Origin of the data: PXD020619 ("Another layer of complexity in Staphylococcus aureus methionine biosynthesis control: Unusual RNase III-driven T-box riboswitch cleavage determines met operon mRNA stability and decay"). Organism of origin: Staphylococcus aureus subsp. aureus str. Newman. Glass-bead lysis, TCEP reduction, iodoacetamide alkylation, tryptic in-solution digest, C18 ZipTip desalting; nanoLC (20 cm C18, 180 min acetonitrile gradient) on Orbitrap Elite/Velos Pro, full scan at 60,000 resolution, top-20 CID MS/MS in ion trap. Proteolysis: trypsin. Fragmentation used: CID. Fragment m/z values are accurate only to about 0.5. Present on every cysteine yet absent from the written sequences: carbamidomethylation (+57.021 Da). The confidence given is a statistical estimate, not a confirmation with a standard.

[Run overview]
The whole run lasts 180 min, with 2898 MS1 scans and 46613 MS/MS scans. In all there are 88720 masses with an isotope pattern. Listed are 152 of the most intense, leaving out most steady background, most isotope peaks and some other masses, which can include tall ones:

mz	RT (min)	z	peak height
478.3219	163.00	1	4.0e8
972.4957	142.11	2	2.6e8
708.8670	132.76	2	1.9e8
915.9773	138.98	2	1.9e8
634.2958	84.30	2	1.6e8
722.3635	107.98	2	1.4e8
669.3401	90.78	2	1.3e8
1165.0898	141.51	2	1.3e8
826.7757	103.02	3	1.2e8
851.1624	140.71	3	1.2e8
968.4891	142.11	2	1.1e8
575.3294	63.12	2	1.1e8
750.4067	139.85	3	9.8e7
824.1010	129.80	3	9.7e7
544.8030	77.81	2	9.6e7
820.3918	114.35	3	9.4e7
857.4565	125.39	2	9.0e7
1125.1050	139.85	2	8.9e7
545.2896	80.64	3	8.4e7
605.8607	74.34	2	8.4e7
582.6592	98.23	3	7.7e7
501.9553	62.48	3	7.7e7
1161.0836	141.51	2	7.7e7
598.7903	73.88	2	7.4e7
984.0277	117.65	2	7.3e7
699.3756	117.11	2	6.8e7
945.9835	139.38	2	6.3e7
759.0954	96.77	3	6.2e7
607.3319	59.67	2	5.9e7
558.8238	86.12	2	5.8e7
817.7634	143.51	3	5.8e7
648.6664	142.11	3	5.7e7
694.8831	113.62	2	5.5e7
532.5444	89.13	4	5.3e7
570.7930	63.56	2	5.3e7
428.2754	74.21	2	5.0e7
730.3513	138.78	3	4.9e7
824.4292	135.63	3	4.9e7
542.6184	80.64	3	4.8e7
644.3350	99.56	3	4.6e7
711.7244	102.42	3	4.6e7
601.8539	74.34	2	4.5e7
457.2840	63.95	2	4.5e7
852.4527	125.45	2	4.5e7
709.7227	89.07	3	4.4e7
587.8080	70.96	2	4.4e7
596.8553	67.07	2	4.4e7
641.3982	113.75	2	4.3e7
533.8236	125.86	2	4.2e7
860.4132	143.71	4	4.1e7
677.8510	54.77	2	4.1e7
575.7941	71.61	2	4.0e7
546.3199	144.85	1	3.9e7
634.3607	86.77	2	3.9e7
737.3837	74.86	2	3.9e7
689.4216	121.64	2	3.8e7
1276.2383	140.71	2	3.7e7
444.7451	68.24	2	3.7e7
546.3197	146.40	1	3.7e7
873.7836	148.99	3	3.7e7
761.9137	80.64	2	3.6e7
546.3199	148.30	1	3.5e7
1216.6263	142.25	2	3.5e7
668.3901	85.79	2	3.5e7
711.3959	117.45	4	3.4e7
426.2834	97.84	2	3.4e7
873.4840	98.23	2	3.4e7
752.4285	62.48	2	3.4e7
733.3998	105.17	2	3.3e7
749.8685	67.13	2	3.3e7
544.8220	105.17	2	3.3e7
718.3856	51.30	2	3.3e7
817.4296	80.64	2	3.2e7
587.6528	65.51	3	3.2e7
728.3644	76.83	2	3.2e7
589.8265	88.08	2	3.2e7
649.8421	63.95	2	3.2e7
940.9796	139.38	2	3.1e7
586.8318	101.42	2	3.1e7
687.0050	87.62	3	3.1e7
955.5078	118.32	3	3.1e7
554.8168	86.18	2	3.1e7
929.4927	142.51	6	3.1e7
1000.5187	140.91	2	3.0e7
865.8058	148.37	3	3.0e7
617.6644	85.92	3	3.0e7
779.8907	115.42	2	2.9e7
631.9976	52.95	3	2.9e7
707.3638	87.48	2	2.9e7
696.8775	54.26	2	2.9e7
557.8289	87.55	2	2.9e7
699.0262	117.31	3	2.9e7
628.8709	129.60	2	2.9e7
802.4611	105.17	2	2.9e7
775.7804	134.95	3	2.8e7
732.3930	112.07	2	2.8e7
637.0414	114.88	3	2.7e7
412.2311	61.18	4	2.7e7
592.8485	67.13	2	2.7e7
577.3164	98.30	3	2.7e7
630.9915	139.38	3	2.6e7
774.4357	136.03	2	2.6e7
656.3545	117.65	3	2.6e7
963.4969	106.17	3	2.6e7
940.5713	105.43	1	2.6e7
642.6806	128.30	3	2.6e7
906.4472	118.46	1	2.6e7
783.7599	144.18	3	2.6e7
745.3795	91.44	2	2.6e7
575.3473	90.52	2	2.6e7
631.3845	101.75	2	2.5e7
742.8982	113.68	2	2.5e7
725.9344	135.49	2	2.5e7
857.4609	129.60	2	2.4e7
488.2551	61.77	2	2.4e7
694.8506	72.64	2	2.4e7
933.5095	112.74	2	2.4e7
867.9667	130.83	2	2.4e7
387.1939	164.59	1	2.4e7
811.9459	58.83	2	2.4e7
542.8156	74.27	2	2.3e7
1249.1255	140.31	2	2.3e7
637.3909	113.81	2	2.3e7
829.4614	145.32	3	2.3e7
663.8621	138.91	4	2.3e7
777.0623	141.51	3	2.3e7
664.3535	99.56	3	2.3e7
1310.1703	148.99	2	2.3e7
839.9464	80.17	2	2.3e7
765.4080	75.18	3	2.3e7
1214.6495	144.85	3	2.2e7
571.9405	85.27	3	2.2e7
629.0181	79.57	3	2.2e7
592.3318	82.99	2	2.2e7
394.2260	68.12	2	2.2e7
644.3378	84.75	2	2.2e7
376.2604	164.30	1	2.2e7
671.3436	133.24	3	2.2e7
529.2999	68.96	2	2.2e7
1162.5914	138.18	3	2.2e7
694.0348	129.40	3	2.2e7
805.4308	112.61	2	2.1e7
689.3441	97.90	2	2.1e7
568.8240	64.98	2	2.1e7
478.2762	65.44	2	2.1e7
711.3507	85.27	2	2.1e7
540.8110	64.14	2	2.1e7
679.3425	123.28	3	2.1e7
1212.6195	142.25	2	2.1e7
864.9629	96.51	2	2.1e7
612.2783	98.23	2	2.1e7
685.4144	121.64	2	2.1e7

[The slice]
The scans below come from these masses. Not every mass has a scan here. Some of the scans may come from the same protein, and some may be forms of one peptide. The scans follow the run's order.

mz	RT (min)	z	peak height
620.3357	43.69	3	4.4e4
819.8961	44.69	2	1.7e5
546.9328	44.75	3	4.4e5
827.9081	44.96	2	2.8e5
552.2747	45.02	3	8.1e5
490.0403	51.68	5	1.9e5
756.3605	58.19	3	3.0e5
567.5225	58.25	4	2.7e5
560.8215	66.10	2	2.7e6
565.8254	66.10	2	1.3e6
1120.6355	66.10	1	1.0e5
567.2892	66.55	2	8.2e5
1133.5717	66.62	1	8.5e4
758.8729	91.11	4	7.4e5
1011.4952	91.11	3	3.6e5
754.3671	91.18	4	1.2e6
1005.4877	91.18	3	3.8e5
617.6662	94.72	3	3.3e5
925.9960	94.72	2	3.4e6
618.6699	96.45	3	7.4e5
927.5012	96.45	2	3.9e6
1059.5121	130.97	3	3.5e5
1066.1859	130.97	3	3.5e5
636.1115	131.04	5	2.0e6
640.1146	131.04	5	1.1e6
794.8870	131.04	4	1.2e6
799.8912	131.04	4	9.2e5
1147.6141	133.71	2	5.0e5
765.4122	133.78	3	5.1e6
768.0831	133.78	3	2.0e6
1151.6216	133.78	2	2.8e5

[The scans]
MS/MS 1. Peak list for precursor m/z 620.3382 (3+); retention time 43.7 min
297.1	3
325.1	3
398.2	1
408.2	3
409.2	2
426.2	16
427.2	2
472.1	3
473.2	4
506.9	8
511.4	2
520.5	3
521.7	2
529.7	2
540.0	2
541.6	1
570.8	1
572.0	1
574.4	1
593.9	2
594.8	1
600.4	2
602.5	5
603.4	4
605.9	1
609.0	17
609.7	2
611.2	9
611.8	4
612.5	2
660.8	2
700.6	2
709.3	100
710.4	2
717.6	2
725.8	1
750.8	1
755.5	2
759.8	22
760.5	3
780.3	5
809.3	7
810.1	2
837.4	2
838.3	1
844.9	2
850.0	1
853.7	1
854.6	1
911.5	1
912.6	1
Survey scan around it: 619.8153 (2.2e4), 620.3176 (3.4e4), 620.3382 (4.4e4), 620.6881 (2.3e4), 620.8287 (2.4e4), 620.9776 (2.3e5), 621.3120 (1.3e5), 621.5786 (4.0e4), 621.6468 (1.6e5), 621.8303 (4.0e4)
Best hit: QIAPAIEPSNGVDIIDAK[+8.0142]
Estimated probability: 0.35
Other contenders: none found
Assignments: 520.5 = y10++, 540.0 = b11++, 759.8 = b15++

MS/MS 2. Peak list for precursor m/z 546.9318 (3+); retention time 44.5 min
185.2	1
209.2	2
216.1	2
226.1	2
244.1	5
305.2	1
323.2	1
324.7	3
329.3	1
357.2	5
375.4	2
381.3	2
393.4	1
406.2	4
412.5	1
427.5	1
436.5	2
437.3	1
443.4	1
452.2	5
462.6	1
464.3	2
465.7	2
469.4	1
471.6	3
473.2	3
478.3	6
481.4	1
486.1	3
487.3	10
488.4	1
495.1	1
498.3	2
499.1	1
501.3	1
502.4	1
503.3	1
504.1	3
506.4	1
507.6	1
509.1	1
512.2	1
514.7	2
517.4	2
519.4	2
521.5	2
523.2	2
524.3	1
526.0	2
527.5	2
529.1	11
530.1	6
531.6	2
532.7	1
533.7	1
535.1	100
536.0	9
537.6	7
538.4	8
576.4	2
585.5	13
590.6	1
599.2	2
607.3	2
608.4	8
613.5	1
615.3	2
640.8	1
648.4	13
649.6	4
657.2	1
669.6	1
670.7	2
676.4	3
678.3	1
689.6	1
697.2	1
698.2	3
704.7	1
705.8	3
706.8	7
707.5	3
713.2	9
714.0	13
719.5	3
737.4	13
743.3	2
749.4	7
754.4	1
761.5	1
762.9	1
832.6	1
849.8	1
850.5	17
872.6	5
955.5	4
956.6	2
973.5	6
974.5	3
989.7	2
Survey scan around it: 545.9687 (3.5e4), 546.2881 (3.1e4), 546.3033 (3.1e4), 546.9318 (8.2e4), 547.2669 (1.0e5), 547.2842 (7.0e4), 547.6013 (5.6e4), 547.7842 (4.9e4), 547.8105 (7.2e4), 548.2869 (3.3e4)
Best hit: EPGGEYKETIETGTK
Estimated probability: 0.99
Other contenders: none found
Assignments: 406.2 = y4+, 535.1 = y5+ +E, 648.4 = y6+ +I, 324.7 = y6++, 749.4 = y7+ +T, 375.4 = y7++, 585.5 = y10++ +YKE, 706.8 = y13++ +GGE, 452.2 = b5-H2O+, 973.5 = b9-H2O+, 487.3 = b9-H2O++, 608.4 = b11-H2O++, 536.0 = y5+ iso1, 649.6 = y6+ iso1, 974.5 = b9-H2O+ iso1

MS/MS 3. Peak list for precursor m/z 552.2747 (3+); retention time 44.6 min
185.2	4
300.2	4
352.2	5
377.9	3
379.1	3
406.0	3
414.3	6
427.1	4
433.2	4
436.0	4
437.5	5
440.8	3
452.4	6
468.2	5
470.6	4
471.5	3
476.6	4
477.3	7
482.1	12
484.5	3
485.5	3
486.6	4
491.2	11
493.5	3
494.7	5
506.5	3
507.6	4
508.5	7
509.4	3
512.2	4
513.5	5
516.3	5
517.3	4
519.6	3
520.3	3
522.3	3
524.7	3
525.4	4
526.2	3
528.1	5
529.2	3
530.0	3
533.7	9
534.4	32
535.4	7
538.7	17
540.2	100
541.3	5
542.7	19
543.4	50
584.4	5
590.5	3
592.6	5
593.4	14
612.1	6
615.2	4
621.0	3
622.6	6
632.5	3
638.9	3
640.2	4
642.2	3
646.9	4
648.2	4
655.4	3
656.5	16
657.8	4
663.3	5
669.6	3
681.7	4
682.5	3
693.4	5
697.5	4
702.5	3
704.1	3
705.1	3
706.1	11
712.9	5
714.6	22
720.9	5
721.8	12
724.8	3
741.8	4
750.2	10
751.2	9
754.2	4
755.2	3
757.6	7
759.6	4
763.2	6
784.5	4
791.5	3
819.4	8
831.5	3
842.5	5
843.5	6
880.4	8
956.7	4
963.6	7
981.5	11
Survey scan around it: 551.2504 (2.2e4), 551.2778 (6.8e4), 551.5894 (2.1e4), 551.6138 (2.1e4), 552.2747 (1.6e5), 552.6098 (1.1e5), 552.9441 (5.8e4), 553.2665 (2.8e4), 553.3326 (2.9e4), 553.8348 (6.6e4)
Best hit: EPGGEYK[+8.0142]ETIETGTK[+8.0142]
Estimated probability: 0.99
Other contenders: none found
Assignments: 414.3 = y4+, 543.4 = y5+ +E, 656.5 = y6+ +I, 593.4 = y10++, 706.1 = y13-H2O++, 880.4 = b8-H2O+, 981.5 = b9-H2O+, 491.2 = b9-H2O++

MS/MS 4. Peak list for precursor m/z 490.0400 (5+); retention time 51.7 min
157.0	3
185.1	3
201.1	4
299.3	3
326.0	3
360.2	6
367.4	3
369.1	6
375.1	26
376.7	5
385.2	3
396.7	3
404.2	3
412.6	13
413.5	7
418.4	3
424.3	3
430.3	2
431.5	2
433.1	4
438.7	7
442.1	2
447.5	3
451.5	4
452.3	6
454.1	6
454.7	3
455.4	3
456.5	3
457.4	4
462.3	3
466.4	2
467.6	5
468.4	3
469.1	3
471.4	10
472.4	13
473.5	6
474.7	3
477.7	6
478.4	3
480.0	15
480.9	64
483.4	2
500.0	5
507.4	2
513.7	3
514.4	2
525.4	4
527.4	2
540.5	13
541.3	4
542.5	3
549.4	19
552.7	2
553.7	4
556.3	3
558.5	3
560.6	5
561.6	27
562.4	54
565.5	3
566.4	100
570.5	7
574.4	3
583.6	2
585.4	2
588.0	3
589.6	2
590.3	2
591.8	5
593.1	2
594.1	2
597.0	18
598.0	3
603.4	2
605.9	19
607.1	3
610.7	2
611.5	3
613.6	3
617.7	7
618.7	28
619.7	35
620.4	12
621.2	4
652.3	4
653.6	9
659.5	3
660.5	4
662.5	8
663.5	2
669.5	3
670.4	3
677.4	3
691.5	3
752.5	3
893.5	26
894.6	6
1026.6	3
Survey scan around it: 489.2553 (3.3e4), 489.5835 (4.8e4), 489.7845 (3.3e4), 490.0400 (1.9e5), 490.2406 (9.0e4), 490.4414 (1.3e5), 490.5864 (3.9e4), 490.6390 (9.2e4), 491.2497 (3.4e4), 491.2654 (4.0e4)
Best hit: AIVAHCEDNSLIYGGAMHEGK[+8.0142]R[+10.0083]
Estimated probability: 0.80
Other contenders: none found
Assignments: 507.4 = y4+, 480.9 = y9++, 562.4 = y10++ +Y, 618.7 = y11++ +I, 480.0 = y13+++ +SL, 652.3 = b6+, 549.4 = b10++, 605.9 = b11++ +L, 540.5 = b10-H2O++, 597.0 = b11-H2O++, 653.6 = b12-H2O++

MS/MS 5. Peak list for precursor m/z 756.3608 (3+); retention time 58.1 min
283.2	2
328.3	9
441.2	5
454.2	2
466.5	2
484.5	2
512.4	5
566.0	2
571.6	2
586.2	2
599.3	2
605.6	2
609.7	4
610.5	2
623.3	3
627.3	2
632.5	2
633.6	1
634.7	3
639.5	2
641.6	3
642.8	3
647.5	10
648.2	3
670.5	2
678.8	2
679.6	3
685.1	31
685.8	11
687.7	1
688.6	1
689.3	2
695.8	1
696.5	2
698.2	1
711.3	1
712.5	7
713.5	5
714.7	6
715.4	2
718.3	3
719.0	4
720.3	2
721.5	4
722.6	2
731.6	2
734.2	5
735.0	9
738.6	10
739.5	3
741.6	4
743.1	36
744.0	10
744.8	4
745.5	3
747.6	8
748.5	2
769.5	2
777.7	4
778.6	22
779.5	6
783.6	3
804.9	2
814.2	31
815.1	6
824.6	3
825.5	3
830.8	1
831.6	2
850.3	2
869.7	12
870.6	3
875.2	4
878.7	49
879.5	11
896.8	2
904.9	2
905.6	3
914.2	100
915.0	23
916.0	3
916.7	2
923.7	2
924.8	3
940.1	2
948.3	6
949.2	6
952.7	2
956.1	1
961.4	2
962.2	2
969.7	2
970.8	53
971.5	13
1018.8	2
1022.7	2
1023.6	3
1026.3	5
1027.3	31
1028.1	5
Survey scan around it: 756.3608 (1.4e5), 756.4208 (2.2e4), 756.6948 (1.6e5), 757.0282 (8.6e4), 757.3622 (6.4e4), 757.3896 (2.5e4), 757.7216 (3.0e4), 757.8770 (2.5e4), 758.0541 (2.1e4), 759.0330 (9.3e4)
Best hit: DVLLAEAAGCHYHVCHVSTK
Estimated probability: 0.99
Other contenders: none found
Assignments: 743.1 = y12++, 778.6 = y13++ +A, 814.2 = y14++ +A, 878.7 = y15++ +E, 914.2 = y16++ +A, 970.8 = y17++ +L, 647.5 = y17+++, 1027.3 = y18++ +L, 685.1 = y18+++, 328.3 = b3+ +DVL, 441.2 = b4+ +L, 512.4 = b5+ +A, 712.5 = b7+ +EA, 623.3 = b6-H2O+, 869.7 = y15-H2O++ or y15-NH3++

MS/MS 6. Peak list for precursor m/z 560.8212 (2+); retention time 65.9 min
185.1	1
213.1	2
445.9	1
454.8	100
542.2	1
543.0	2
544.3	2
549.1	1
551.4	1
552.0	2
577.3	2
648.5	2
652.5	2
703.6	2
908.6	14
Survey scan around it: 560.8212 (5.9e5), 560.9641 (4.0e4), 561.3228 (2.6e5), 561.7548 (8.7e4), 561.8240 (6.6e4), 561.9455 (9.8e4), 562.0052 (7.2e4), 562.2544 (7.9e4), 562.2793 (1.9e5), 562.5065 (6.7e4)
Best hit: VLPYASITTR
Estimated probability: 0.90
Other contenders: none found
Assignments: 908.6 = y8+, 454.8 = y8++, 213.1 = b2+ +VL, 544.3 = b5+ +PYA, 552.0 = parent-H2O++

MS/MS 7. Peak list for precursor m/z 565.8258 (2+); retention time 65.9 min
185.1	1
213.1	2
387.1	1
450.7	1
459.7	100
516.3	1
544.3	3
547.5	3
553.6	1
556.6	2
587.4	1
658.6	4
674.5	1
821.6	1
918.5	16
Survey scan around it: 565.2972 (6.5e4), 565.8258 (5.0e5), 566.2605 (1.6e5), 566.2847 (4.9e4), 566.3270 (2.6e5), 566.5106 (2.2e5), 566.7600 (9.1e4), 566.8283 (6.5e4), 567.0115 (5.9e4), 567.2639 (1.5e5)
Compared with scan 6, this peptide measures about 10.01 Da heavier. Shared peaks include that scan's b5+. Moved by the same mass, divided by the ion's charge: scan 6's y8+ to 918.5, y8++ to 459.7.
Best hit: VLPYASITTR[+10.0083]
Estimated probability: 0.99
Other contenders: none found
Assignments: 658.6 = y6+, 918.5 = y8+ +PY, 459.7 = y8++, 544.3 = b5+

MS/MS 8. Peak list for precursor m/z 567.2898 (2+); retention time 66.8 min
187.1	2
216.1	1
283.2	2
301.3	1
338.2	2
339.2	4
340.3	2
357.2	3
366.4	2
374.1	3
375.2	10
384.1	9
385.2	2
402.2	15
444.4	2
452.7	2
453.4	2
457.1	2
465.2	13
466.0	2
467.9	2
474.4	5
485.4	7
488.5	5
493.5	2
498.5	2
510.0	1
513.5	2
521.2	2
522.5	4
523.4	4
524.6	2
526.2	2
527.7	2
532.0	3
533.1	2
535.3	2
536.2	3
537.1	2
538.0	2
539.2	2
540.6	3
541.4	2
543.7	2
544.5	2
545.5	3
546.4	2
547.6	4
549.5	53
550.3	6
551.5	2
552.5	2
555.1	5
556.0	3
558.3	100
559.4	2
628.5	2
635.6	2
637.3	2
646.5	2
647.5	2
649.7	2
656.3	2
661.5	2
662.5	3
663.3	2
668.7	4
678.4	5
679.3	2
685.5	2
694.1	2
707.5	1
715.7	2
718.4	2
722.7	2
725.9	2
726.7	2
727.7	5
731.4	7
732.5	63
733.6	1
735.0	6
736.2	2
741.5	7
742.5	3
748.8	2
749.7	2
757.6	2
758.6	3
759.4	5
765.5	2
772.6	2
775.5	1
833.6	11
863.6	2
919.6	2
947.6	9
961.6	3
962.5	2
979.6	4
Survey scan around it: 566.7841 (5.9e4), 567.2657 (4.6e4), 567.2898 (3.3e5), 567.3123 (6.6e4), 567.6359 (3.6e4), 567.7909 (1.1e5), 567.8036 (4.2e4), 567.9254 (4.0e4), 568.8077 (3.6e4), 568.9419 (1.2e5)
Best hit: ADNTPFIGYK[+8.0142]
Estimated probability: 0.99
Other contenders: none found
Assignments: 375.2 = y3+ +GYK[+8.0142], 488.5 = y4+ +I, 732.5 = y6+ +PF, 833.6 = y7+ +T, 947.6 = y8+ +N, 402.2 = b4+, 759.4 = b7+ +PFI, 979.6 = b9+ +GY, 465.2 = y8-H2O++, 741.5 = b7-H2O+, 961.6 = b9-H2O+, 731.4 = a7+, 558.3 = parent-H2O++, 733.6 = y6+ iso1

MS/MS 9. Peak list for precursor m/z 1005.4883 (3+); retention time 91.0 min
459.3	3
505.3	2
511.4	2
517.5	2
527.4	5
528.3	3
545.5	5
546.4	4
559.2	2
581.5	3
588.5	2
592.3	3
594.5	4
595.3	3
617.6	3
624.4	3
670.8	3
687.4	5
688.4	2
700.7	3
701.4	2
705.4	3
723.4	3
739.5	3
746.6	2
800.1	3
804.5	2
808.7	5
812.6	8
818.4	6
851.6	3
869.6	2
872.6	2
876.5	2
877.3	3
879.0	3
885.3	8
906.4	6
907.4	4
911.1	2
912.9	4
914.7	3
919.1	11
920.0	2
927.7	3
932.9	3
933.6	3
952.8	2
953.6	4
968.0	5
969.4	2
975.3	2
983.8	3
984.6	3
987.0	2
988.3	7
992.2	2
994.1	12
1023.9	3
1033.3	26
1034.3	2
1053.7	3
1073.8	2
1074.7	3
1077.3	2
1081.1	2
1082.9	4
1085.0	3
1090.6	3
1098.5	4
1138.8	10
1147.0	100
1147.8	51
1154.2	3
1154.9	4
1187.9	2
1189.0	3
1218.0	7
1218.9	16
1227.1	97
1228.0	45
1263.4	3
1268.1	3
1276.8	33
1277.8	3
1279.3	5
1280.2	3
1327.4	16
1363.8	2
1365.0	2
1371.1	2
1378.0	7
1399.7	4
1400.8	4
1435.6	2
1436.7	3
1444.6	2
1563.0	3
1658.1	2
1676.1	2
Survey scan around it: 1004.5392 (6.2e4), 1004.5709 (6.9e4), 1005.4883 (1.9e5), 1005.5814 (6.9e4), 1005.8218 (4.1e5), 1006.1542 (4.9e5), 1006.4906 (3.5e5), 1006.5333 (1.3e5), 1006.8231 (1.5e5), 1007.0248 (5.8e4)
Best hit: GGFTTVCPMPNTRPVPDSVEHFEALQK
Estimated probability: 0.90
Other contenders: none found
Assignments: 459.3 = y4+, 588.5 = y5+ +E, 872.6 = y7+ +HF, 1399.7 = y12+, 1147.0 = y20++, 723.4 = b7+, 1263.4 = b12+, 1400.8 = y12+ iso1

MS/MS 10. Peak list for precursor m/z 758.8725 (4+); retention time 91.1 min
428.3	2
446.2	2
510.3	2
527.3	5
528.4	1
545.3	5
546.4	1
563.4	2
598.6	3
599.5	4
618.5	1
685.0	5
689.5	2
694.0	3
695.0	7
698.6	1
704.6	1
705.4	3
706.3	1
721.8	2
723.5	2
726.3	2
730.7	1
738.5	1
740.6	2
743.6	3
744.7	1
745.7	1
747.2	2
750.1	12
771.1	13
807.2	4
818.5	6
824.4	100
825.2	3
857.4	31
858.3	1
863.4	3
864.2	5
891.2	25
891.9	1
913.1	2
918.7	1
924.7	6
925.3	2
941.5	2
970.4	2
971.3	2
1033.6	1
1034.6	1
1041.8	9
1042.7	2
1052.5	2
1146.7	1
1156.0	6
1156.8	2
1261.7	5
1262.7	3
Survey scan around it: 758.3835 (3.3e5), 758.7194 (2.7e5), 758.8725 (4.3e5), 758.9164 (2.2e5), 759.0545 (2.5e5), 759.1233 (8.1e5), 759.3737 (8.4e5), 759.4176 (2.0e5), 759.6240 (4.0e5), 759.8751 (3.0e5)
Best hit: GGFTTVCPMPNTR[+10.0083]PVPDSVEHFEALQK[+8.0142]
Estimated probability: 0.90
Other contenders: none found
Assignments: 1041.8 = y18++, 771.1 = y20+++ +PM, 824.4 = y21+++ +C, 857.4 = y22+++ +V, 891.2 = y23+++ +T, 924.7 = y24+++ +T, 723.5 = b7+, 863.4 = y7-NH3+, 545.3 = b6-H2O+, 705.4 = b7-H2O+, 546.4 = b6-H2O+ iso1, 706.3 = b7-H2O+ iso1

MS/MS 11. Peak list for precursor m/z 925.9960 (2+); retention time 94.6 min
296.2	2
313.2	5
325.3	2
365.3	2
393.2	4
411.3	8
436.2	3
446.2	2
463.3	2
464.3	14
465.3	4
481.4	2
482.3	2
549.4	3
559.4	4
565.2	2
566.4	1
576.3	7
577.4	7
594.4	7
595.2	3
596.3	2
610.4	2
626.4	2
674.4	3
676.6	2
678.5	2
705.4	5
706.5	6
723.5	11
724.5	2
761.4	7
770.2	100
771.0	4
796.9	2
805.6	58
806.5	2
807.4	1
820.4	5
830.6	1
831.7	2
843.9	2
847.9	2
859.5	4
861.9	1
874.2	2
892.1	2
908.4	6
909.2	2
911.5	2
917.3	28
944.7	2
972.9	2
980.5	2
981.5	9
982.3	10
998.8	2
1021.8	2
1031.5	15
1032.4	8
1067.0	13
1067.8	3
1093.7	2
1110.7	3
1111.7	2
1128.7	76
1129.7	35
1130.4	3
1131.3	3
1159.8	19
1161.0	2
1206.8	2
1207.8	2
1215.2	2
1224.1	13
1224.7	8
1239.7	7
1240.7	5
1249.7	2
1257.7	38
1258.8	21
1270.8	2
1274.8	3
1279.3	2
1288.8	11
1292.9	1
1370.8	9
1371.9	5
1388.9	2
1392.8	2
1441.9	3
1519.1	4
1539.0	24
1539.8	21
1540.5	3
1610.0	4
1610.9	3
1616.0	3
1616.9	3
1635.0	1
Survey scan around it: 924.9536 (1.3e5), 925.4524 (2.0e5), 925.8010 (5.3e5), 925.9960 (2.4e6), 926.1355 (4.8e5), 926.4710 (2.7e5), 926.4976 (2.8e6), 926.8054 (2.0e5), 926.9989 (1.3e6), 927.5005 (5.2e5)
Best hit: QIAPAIEPSNGVDIIDAK
Estimated probability: 0.99
Other contenders: none found
Assignments: 559.4 = y5+, 674.4 = y6+ +D, 1031.5 = y10+, 1128.7 = y11+ +P, 1257.7 = y12+ +E, 1370.8 = y13+ +I, 1441.9 = y14+ +A, 1539.0 = y15+ +P, 770.2 = y15++, 1610.0 = y16+ +A, 805.6 = y16++, 313.2 = b3+ +QIA, 481.4 = b5+ +PA, 594.4 = b6+ +I, 723.5 = b7+ +E, 820.4 = b8+ +P, 1110.7 = y11-H2O+, 1239.7 = y12-H2O+, 393.2 = b4-NH3+, 464.3 = b5-NH3+, 576.3 = b6-H2O+, 577.4 = b6-NH3+, 705.4 = b7-H2O+, 706.5 = b7-NH3+, 1159.8 = b12-H2O+, 1274.8 = b13-H2O+, 1616.0 = b16-H2O+, 1616.9 = b16-NH3+, 917.3 = parent-H2O++, 465.3 = b5-NH3+ iso1, 595.2 = b6+ iso1, 724.5 = b7+ iso1, 1032.4 = y10+ iso1, 1129.7 = y11+ iso1, 1161.0 = b12-H2O+ iso1, 1258.8 = y12+ iso1, 1371.9 = y13+ iso1, 1539.8 = y15+ iso1, 1610.9 = y16+ iso1

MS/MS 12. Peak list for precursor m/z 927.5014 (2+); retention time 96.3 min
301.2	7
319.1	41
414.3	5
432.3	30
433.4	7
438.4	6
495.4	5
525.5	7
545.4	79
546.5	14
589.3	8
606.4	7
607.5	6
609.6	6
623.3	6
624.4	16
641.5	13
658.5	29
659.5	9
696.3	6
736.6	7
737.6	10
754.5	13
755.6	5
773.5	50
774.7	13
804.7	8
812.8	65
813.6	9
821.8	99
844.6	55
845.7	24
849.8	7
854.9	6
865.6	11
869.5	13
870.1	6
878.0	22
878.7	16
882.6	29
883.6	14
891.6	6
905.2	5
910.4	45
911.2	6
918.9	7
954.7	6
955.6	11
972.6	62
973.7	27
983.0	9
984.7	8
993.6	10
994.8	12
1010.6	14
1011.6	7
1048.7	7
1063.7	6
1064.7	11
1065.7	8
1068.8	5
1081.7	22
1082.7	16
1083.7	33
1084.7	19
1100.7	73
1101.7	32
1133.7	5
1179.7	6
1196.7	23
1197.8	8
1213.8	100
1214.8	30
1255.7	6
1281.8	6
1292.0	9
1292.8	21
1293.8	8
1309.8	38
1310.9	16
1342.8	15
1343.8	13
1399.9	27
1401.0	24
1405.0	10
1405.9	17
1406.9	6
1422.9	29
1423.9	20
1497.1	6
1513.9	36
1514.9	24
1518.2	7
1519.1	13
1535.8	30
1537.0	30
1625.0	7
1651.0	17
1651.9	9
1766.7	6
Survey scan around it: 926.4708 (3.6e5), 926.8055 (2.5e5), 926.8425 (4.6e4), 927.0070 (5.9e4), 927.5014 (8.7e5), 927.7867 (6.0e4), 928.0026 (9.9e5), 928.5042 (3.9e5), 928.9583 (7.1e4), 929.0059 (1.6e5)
Best hit: VLQNGELQQADILIDGK
Estimated probability: 0.99
Other contenders: none found
Assignments: 319.1 = y3+ +DGK, 432.3 = y4+ +I, 545.4 = y5+ +L, 658.5 = y6+ +I, 773.5 = y7+ +D, 844.6 = y8+ +A, 972.6 = y9+ +Q, 1100.7 = y10+ +Q, 1213.8 = y11+ +L, 1342.8 = y12+ +E, 1399.9 = y13+ +G, 1513.9 = y14+ +N, 821.8 = y15++ +Q, 878.0 = y16++ +L, 641.5 = b6+, 754.5 = b7+ +L, 882.6 = b8+ +Q, 1010.6 = b9+ +Q, 1081.7 = b10+ +A, 1196.7 = b11+ +D, 1309.8 = b12+ +I, 1422.9 = b13+ +L, 1535.8 = b14+ +I, 1651.0 = b15+ +D, 414.3 = y4-H2O+, 954.7 = y9-H2O+, 955.6 = y9-NH3+, 1625.0 = y15-NH3+, 438.4 = b4-NH3+, 495.4 = b5-NH3+, 623.3 = b6-H2O+, 624.4 = b6-NH3+, 736.6 = b7-H2O+, 737.6 = b7-NH3+, 865.6 = b8-NH3+, 993.6 = b9-NH3+, 1063.7 = b10-H2O+, 1064.7 = b10-NH3+, 1179.7 = b11-NH3+, 1292.8 = b12-NH3+, 1405.9 = b13-NH3+, 1281.8 = a12+, 433.4 = y4+ iso1, 546.5 = y5+ iso1, 659.5 = y6+ iso1, 774.7 = y7+ iso1, 845.7 = y8+ iso1, 883.6 = b8+ iso1, 973.7 = y9+ iso1, 1011.6 = b9+ iso1, 1065.7 = b10-NH3+ iso1, 1101.7 = y10+ iso1, 1197.8 = b11+ iso1, 1214.8 = y11+ iso1, 1293.8 = b12-NH3+ iso1, 1310.9 = b12+ iso1, 1343.8 = y12+ iso1, 1401.0 = y13+ iso1, 1406.9 = b13-NH3+ iso1, 1423.9 = b13+ iso1, 1514.9 = y14+ iso1, 1537.0 = b14+ iso1, 1651.9 = b15+ iso1

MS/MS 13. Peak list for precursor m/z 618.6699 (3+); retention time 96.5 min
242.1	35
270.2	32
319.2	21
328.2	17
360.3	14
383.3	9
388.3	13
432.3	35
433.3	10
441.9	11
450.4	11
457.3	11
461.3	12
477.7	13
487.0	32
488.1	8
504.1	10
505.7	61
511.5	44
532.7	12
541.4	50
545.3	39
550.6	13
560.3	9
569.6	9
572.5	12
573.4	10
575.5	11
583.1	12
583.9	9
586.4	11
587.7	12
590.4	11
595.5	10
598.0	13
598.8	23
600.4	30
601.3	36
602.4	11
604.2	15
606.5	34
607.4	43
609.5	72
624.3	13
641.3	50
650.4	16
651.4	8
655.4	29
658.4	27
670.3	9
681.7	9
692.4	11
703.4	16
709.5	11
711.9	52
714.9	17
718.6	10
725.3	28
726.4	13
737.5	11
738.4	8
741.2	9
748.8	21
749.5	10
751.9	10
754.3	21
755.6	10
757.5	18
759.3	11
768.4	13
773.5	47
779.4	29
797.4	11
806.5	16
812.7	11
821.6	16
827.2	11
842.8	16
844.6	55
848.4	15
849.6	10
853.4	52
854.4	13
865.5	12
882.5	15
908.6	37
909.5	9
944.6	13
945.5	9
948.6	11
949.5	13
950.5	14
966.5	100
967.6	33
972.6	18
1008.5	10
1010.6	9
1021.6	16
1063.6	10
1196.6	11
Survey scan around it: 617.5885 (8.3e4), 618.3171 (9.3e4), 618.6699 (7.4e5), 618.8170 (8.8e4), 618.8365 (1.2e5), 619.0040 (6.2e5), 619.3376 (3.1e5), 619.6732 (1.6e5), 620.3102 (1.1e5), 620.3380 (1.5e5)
Same neutral mass as scan 12, in a different charge state and at about the same time. Recurring here: that scan's y3+, y4+, y5+, y6+, y7+, y8+, y9+ and y15++.
Best hit: VLQNGELQQADILIDGK
Estimated probability: 0.99
Other contenders: none found
Assignments: 319.2 = y3+ +DGK, 432.3 = y4+ +I, 545.3 = y5+ +L, 658.4 = y6+ +I, 773.5 = y7+ +D, 844.6 = y8+ +A, 972.6 = y9+ +Q, 487.0 = y9++, 607.4 = y11++ +LQ, 757.5 = y14++ +NGE, 821.6 = y15++ +Q, 641.3 = b6+, 882.5 = b8+ +LQ, 441.9 = b8++, 1010.6 = b9+ +Q, 505.7 = b9++, 541.4 = b10++ +A, 1196.6 = b11+ +D, 655.4 = b12++ +I, 711.9 = b13++ +L, 768.4 = b14++ +I, 624.3 = b6-NH3+, 1063.6 = b10-H2O+, 433.3 = y4+ iso1

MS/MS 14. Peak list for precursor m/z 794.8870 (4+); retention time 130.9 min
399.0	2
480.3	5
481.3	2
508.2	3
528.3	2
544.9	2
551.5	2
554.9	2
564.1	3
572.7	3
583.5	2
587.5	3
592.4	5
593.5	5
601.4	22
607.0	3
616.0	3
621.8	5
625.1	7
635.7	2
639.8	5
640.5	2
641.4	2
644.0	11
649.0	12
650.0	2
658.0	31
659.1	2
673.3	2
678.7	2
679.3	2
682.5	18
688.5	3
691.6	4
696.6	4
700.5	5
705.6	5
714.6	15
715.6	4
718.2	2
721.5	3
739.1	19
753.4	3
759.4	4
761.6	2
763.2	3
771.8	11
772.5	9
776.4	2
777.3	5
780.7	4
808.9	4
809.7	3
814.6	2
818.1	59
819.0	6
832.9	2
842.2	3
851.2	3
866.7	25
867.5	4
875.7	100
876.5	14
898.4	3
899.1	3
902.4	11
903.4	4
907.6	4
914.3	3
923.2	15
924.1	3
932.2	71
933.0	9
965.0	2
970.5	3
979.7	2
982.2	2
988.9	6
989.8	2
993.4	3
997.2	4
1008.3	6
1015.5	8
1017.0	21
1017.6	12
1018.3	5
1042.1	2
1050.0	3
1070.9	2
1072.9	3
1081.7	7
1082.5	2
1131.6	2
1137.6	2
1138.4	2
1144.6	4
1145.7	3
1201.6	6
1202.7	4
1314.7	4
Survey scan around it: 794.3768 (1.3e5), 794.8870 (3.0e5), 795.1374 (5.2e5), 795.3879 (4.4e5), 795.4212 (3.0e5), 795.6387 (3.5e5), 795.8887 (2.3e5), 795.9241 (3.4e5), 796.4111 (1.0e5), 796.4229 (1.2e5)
Best hit: STEDREALLEGLLDGTIDCIATDHAPHAR
Estimated probability: 0.99
Other contenders: none found
Assignments: 480.3 = y4+, 688.5 = y6+ +HA, 682.5 = y12++, 739.1 = y13++ +I, 818.1 = y15++ +GT, 875.7 = y16++ +D, 932.2 = y17++ +L, 1017.0 = y19++ +GL, 718.2 = b6+, 902.4 = b8+ +AL, 1015.5 = b9+ +L, 1144.6 = b10+ +E, 1201.6 = b11+ +G, 601.4 = b11++, 1314.7 = b12+ +L, 658.0 = b12++, 714.6 = b13++ +L, 771.8 = b14++ +D, 866.7 = y16-H2O++, 649.0 = b12-H2O++, 481.3 = y4+ iso1, 903.4 = b8+ iso1, 1145.7 = b10+ iso1, 1202.7 = b11+ iso1

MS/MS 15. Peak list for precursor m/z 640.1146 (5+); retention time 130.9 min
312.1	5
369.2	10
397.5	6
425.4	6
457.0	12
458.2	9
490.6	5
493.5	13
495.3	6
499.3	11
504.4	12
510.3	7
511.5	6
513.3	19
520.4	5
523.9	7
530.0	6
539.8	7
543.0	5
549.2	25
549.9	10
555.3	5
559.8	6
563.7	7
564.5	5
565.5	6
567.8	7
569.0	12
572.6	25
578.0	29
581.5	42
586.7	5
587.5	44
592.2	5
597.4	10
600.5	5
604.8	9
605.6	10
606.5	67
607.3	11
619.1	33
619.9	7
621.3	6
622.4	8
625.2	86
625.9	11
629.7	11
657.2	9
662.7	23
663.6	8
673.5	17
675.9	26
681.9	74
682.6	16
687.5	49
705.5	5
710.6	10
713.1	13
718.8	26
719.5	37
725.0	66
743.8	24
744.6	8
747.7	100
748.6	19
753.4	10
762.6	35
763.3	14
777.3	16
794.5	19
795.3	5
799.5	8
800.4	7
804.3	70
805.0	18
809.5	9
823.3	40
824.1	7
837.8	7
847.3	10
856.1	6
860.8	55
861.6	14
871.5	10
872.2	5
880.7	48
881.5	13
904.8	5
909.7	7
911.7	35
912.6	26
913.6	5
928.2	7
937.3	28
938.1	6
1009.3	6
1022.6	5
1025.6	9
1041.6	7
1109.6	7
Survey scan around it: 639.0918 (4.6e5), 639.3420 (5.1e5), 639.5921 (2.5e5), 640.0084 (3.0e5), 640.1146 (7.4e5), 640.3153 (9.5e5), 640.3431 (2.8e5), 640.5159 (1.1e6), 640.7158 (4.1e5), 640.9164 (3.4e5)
Best hit: STEDR[+10.0083]EALLEGLLDGTIDCIATDHAPHAR[+10.0083]
Estimated probability: 0.99
Other contenders: none found
Assignments: 493.5 = y9++, 687.5 = y12++ +DCI, 743.8 = y13++ +I, 794.5 = y14++ +T, 823.3 = y15++ +G, 549.2 = y15+++, 880.7 = y16++ +D, 587.5 = y16+++, 937.3 = y17++ +L, 625.2 = y17+++, 681.9 = y19+++ +GL, 725.0 = y20+++ +E, 762.6 = y21+++ +L, 799.5 = b7+, 457.0 = b8++ +L, 1025.6 = b9+ +L, 513.3 = b9++, 578.0 = b10++ +E, 606.5 = b11++ +G, 719.5 = b13++ +LL, 777.3 = b14++ +D, 856.1 = b16++ +GT, 662.7 = b12++ or y18+++

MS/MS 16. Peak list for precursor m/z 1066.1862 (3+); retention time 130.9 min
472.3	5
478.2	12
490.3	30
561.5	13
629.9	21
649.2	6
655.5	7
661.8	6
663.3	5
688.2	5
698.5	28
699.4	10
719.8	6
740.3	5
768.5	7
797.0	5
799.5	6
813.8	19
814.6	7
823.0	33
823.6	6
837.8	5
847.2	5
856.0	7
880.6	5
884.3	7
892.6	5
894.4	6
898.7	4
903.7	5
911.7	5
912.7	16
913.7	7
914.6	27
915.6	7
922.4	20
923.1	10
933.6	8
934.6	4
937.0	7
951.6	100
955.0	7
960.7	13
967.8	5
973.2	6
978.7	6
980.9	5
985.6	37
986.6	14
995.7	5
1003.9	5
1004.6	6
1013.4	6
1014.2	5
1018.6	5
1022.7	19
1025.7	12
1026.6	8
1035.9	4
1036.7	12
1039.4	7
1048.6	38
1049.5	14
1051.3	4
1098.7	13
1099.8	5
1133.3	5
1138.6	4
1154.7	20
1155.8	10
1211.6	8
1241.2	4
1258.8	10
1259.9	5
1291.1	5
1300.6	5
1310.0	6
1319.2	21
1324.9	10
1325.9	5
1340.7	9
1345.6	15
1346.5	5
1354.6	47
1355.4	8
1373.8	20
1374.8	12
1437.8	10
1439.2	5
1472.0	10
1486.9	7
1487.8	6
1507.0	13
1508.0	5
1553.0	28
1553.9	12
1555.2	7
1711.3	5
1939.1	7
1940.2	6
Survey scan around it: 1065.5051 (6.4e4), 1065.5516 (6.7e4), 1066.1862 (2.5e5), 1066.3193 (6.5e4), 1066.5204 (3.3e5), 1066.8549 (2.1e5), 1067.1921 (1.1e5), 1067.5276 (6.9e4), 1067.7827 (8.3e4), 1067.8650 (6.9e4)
Same neutral mass as scan 15, at another charge and at about the same time. Shared peaks include that scan's b7+, b9+, b16++, y15++, y16++ and y17++.
Best hit: STEDR[+10.0083]EALLEGLLDGTIDCIATDHAPHAR[+10.0083]
Estimated probability: 0.99
Other contenders: none found
Assignments: 490.3 = y4+, 561.5 = y5+ +A, 698.5 = y6+ +H, 914.6 = y8+ +TD, 985.6 = y9+ +A, 1098.7 = y10+ +I, 1258.8 = y11+ +C, 629.9 = y11++, 1373.8 = y12+ +D, 1486.9 = y13+ +I, 823.0 = y15++ +GT, 880.6 = y16++ +D, 937.0 = y17++ +L, 922.4 = y25+++, 960.7 = y26+++ +D, 799.5 = b7+, 1025.7 = b9+ +LL, 1154.7 = b10+ +E, 1211.6 = b11+ +G, 1324.9 = b12+ +L, 1437.8 = b13+ +L, 1553.0 = b14+ +D, 856.0 = b16++ +GT, 912.7 = b17++ +I, 1939.1 = b18+ +D, 1354.6 = b25++, 1507.0 = b28++ +PHA, 1345.6 = b25-H2O++, 699.4 = y6+ iso1, 915.6 = y8+ iso1, 986.6 = y9+ iso1, 1026.6 = b9+ iso1, 1099.8 = y10+ iso1, 1155.8 = b10+ iso1, 1259.9 = y11+ iso1, 1325.9 = b12+ iso1, 1374.8 = y12+ iso1, 1487.8 = y13+ iso1, 1553.9 = b14+ iso1, 1940.2 = b18+ iso1

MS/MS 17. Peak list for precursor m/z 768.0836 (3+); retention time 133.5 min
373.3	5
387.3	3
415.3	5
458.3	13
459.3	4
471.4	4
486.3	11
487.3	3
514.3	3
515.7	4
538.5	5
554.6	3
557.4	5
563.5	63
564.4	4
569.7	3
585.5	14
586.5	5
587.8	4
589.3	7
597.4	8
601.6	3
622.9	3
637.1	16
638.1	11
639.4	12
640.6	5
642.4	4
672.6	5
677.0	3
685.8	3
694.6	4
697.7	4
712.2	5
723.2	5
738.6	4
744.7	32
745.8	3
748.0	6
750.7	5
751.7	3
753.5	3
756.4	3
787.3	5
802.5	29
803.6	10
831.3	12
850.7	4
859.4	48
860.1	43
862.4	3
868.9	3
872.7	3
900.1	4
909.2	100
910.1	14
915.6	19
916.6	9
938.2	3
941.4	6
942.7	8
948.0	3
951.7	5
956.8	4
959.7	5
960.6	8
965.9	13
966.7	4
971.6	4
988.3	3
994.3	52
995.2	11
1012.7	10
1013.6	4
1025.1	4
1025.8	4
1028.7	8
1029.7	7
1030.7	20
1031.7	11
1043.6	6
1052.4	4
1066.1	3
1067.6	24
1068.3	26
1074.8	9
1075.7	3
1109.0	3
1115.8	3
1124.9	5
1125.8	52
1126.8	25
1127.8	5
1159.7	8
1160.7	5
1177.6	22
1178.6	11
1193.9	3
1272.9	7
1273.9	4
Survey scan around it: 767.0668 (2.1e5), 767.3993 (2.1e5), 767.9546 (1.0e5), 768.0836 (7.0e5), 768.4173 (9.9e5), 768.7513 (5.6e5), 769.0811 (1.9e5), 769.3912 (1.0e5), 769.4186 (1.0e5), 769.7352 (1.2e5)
Best hit: APFGIVGSETAFPLLYTHFVK[+8.0142]
Estimated probability: 0.99
Other contenders: none found
Assignments: 538.5 = y4+, 639.4 = y5+ +T, 802.5 = y6+ +Y, 915.6 = y7+ +L, 1028.7 = y8+ +L, 1125.8 = y9+ +P, 563.5 = y9++, 1272.9 = y10+ +F, 637.1 = y10++, 831.3 = y14++, 859.4 = y15++ +G, 909.2 = y16++ +V, 965.9 = y17++ +I, 994.3 = y18++ +G, 1067.6 = y19++ +F, 744.7 = y20+++ +P, 373.3 = b4+, 486.3 = b5+ +I, 585.5 = b6+ +V, 642.4 = b7+ +G, 1030.7 = b11+, 1177.6 = b12+ +F, 1025.1 = b19++, 1074.8 = b20++ +V, 458.3 = a5+ or y7++, 487.3 = b5+ iso1, 586.5 = b6+ iso1, 640.6 = y5+ iso1, 803.6 = y6+ iso1, 916.6 = y7+ iso1, 1031.7 = b11+ iso1, 1126.8 = y9+ iso1, 1178.6 = b12+ iso1, 1273.9 = y10+ iso1

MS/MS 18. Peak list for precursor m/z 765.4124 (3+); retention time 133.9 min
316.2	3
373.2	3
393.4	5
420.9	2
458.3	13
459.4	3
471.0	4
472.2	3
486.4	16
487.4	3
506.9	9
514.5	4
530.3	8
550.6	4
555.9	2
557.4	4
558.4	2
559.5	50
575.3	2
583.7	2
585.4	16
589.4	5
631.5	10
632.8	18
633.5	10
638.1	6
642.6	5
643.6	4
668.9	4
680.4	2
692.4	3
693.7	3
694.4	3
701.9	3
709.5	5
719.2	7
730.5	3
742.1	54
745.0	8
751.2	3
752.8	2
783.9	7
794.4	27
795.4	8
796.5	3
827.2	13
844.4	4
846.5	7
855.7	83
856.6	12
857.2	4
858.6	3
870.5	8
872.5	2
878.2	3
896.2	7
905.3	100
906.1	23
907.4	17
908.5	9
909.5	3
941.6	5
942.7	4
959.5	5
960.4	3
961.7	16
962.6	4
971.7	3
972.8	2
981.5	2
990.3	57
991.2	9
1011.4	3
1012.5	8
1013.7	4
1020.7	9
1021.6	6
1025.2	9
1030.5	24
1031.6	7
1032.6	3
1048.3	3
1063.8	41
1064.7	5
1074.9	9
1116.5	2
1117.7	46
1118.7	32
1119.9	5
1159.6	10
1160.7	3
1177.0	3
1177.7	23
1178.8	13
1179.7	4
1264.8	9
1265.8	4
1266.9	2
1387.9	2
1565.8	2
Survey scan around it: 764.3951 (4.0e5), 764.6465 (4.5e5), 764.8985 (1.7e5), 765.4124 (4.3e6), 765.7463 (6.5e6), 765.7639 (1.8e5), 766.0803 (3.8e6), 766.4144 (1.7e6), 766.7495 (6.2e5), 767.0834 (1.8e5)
Compared with scan 17, this peptide measures about 8.01 Da lighter. The peaks in common include scan 17's b4+, b5+, b6+, b11+, b12+, b19++ and b20++. Shifted by that mass: that scan's y4+ to 530.3, y5+ to 631.5, y6+ to 794.4, y7+ to 907.4, y8+ to 1020.7.
Best hit: APFGIVGSETAFPLLYTHFVK
Estimated probability: 0.99
Other contenders: none found
Assignments: 530.3 = y4+, 631.5 = y5+ +T, 794.4 = y6+ +Y, 907.4 = y7+ +L, 1020.7 = y8+ +L, 1117.7 = y9+ +P, 559.5 = y9++, 1264.8 = y10+ +F, 632.8 = y10++, 1565.8 = y13+ +ETA, 827.2 = y14++ +S, 855.7 = y15++ +G, 905.3 = y16++ +V, 961.7 = y17++ +I, 990.3 = y18++ +G, 1063.8 = y19++ +F, 316.2 = b3+ +APF, 373.2 = b4+ +G, 486.4 = b5+ +I, 585.4 = b6+ +V, 858.6 = b9+ +GSE, 959.5 = b10+ +T, 1030.5 = b11+ +A, 1177.7 = b12+ +F, 589.4 = b12++, 694.4 = b14++ +PL, 1025.2 = b19++, 1074.9 = b20++ +V, 1012.5 = b11-H2O+, 506.9 = b11-H2O++, 1159.6 = b12-H2O+, 458.3 = a5+, 742.1 = y20+++ or b15-H2O++, 487.4 = b5+ iso1, 795.4 = y6+ iso1, 908.5 = y7+ iso1, 960.4 = b10+ iso1, 1013.7 = b11-H2O+ iso1, 1021.6 = y8+ iso1, 1031.6 = b11+ iso1, 1118.7 = y9+ iso1, 1160.7 = b12-H2O+ iso1, 1178.8 = b12+ iso1, 1265.8 = y10+ iso1

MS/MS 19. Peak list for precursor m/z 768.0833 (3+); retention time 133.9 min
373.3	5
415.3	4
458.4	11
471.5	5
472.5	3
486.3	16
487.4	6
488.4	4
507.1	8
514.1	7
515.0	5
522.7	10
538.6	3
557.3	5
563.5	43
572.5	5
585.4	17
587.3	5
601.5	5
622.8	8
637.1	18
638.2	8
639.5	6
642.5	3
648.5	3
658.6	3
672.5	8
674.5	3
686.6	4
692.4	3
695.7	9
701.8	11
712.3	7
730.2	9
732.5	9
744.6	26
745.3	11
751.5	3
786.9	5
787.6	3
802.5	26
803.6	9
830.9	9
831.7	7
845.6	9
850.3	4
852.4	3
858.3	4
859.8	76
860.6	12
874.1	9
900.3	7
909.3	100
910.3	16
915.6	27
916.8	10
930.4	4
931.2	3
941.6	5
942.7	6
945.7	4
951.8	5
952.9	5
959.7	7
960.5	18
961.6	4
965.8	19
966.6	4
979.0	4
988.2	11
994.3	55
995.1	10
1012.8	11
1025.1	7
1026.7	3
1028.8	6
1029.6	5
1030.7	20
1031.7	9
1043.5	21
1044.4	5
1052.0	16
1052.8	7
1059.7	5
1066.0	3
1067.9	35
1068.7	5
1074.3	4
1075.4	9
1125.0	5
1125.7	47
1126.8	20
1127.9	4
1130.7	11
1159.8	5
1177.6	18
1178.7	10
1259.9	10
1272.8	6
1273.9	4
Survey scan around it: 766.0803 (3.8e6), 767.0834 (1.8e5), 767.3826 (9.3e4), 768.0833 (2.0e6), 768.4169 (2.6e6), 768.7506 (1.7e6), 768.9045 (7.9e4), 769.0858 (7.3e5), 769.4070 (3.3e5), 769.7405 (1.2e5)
Same precursor as scan 17 and at about the same time. The peaks in common include that scan's y10++, y14++, y15++, y16++, y17++, y18++, y19++ and y20+++.
Best hit: APFGIVGSETAFPLLYTHFVK[+8.0142]
Estimated probability: 0.99
Other contenders: none found
Assignments: 639.5 = y5+, 802.5 = y6+ +Y, 915.6 = y7+ +L, 1028.8 = y8+ +L, 1125.7 = y9+ +P, 563.5 = y9++, 1272.8 = y10+ +F, 637.1 = y10++, 672.5 = y11++ +A, 830.9 = y14++ +SET, 859.8 = y15++ +G, 909.3 = y16++ +V, 965.8 = y17++ +I, 994.3 = y18++ +G, 1067.9 = y19++ +F, 744.6 = y20+++ +P, 373.3 = b4+, 486.3 = b5+ +I, 585.4 = b6+ +V, 642.5 = b7+ +G, 1030.7 = b11+, 1177.6 = b12+ +F, 1025.1 = b19++, 874.1 = b17-H2O++, 458.4 = y7++ or a5+, 487.4 = b5+ iso1, 803.6 = y6+ iso1, 1031.7 = b11+ iso1, 1126.8 = y9+ iso1, 1178.7 = b12+ iso1, 1273.9 = y10+ iso1

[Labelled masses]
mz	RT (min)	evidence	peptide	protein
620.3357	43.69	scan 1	QIAPAIEPSNGVDIIDAK[+8.0142] (only a guess)	pyrC, if the peptide is right
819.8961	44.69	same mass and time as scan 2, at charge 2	EPGGEYKETIETGTK	pyrC
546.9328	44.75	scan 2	EPGGEYKETIETGTK	pyrC
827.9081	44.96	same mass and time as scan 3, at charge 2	EPGGEYK[+8.0142]ETIETGTK[+8.0142]	pyrC
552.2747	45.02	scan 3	EPGGEYK[+8.0142]ETIETGTK[+8.0142]	pyrC
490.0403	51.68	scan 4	AIVAHCEDNSLIYGGAMHEGK[+8.0142]R[+10.0083] (uncertain)	pyrC, if the peptide is right
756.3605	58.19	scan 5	DVLLAEAAGCHYHVCHVSTK	pyrC
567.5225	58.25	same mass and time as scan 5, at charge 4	DVLLAEAAGCHYHVCHVSTK	pyrC
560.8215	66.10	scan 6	VLPYASITTR	pyrC
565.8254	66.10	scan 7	VLPYASITTR[+10.0083]	pyrC
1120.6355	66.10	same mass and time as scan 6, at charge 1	VLPYASITTR	pyrC
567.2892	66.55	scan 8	ADNTPFIGYK[+8.0142]	pyrC
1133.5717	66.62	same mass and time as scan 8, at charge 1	ADNTPFIGYK[+8.0142]	pyrC
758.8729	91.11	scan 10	GGFTTVCPMPNTR[+10.0083]PVPDSVEHFEALQK[+8.0142]	pyrC
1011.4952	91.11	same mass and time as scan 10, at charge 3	GGFTTVCPMPNTR[+10.0083]PVPDSVEHFEALQK[+8.0142]	pyrC
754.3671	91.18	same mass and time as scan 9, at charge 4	GGFTTVCPMPNTRPVPDSVEHFEALQK	pyrC
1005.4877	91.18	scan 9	GGFTTVCPMPNTRPVPDSVEHFEALQK	pyrC
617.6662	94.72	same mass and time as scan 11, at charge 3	QIAPAIEPSNGVDIIDAK	pyrC
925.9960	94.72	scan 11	QIAPAIEPSNGVDIIDAK	pyrC
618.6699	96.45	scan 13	VLQNGELQQADILIDGK	pyrC
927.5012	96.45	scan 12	VLQNGELQQADILIDGK	pyrC
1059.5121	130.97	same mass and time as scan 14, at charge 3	STEDREALLEGLLDGTIDCIATDHAPHAR	pyrC
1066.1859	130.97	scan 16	STEDR[+10.0083]EALLEGLLDGTIDCIATDHAPHAR[+10.0083]	pyrC
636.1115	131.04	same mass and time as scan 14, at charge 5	STEDREALLEGLLDGTIDCIATDHAPHAR	pyrC
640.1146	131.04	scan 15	STEDR[+10.0083]EALLEGLLDGTIDCIATDHAPHAR[+10.0083]	pyrC
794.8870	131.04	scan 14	STEDREALLEGLLDGTIDCIATDHAPHAR	pyrC
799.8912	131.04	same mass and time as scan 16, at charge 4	STEDR[+10.0083]EALLEGLLDGTIDCIATDHAPHAR[+10.0083]	pyrC
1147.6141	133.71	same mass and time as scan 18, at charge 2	APFGIVGSETAFPLLYTHFVK	pyrC
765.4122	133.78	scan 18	APFGIVGSETAFPLLYTHFVK	pyrC
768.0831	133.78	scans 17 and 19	APFGIVGSETAFPLLYTHFVK[+8.0142]	pyrC
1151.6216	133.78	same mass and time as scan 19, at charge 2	APFGIVGSETAFPLLYTHFVK[+8.0142]	pyrC

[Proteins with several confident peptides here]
- Scans 2, 3, 5, 6, 7, 8, 9, 10, 11, 12, 13, 14, 15, 16, 17, 18 and 19: 9 peptides of Dihydroorotase (pyrC, P65905). These scans cover residues 9-25, 29-46, 63-77, 82-108, 118-127, 215-234, 281-309, 319-339 and 395-404 of its 424 residues. Scans 1 and 4 may belong here too.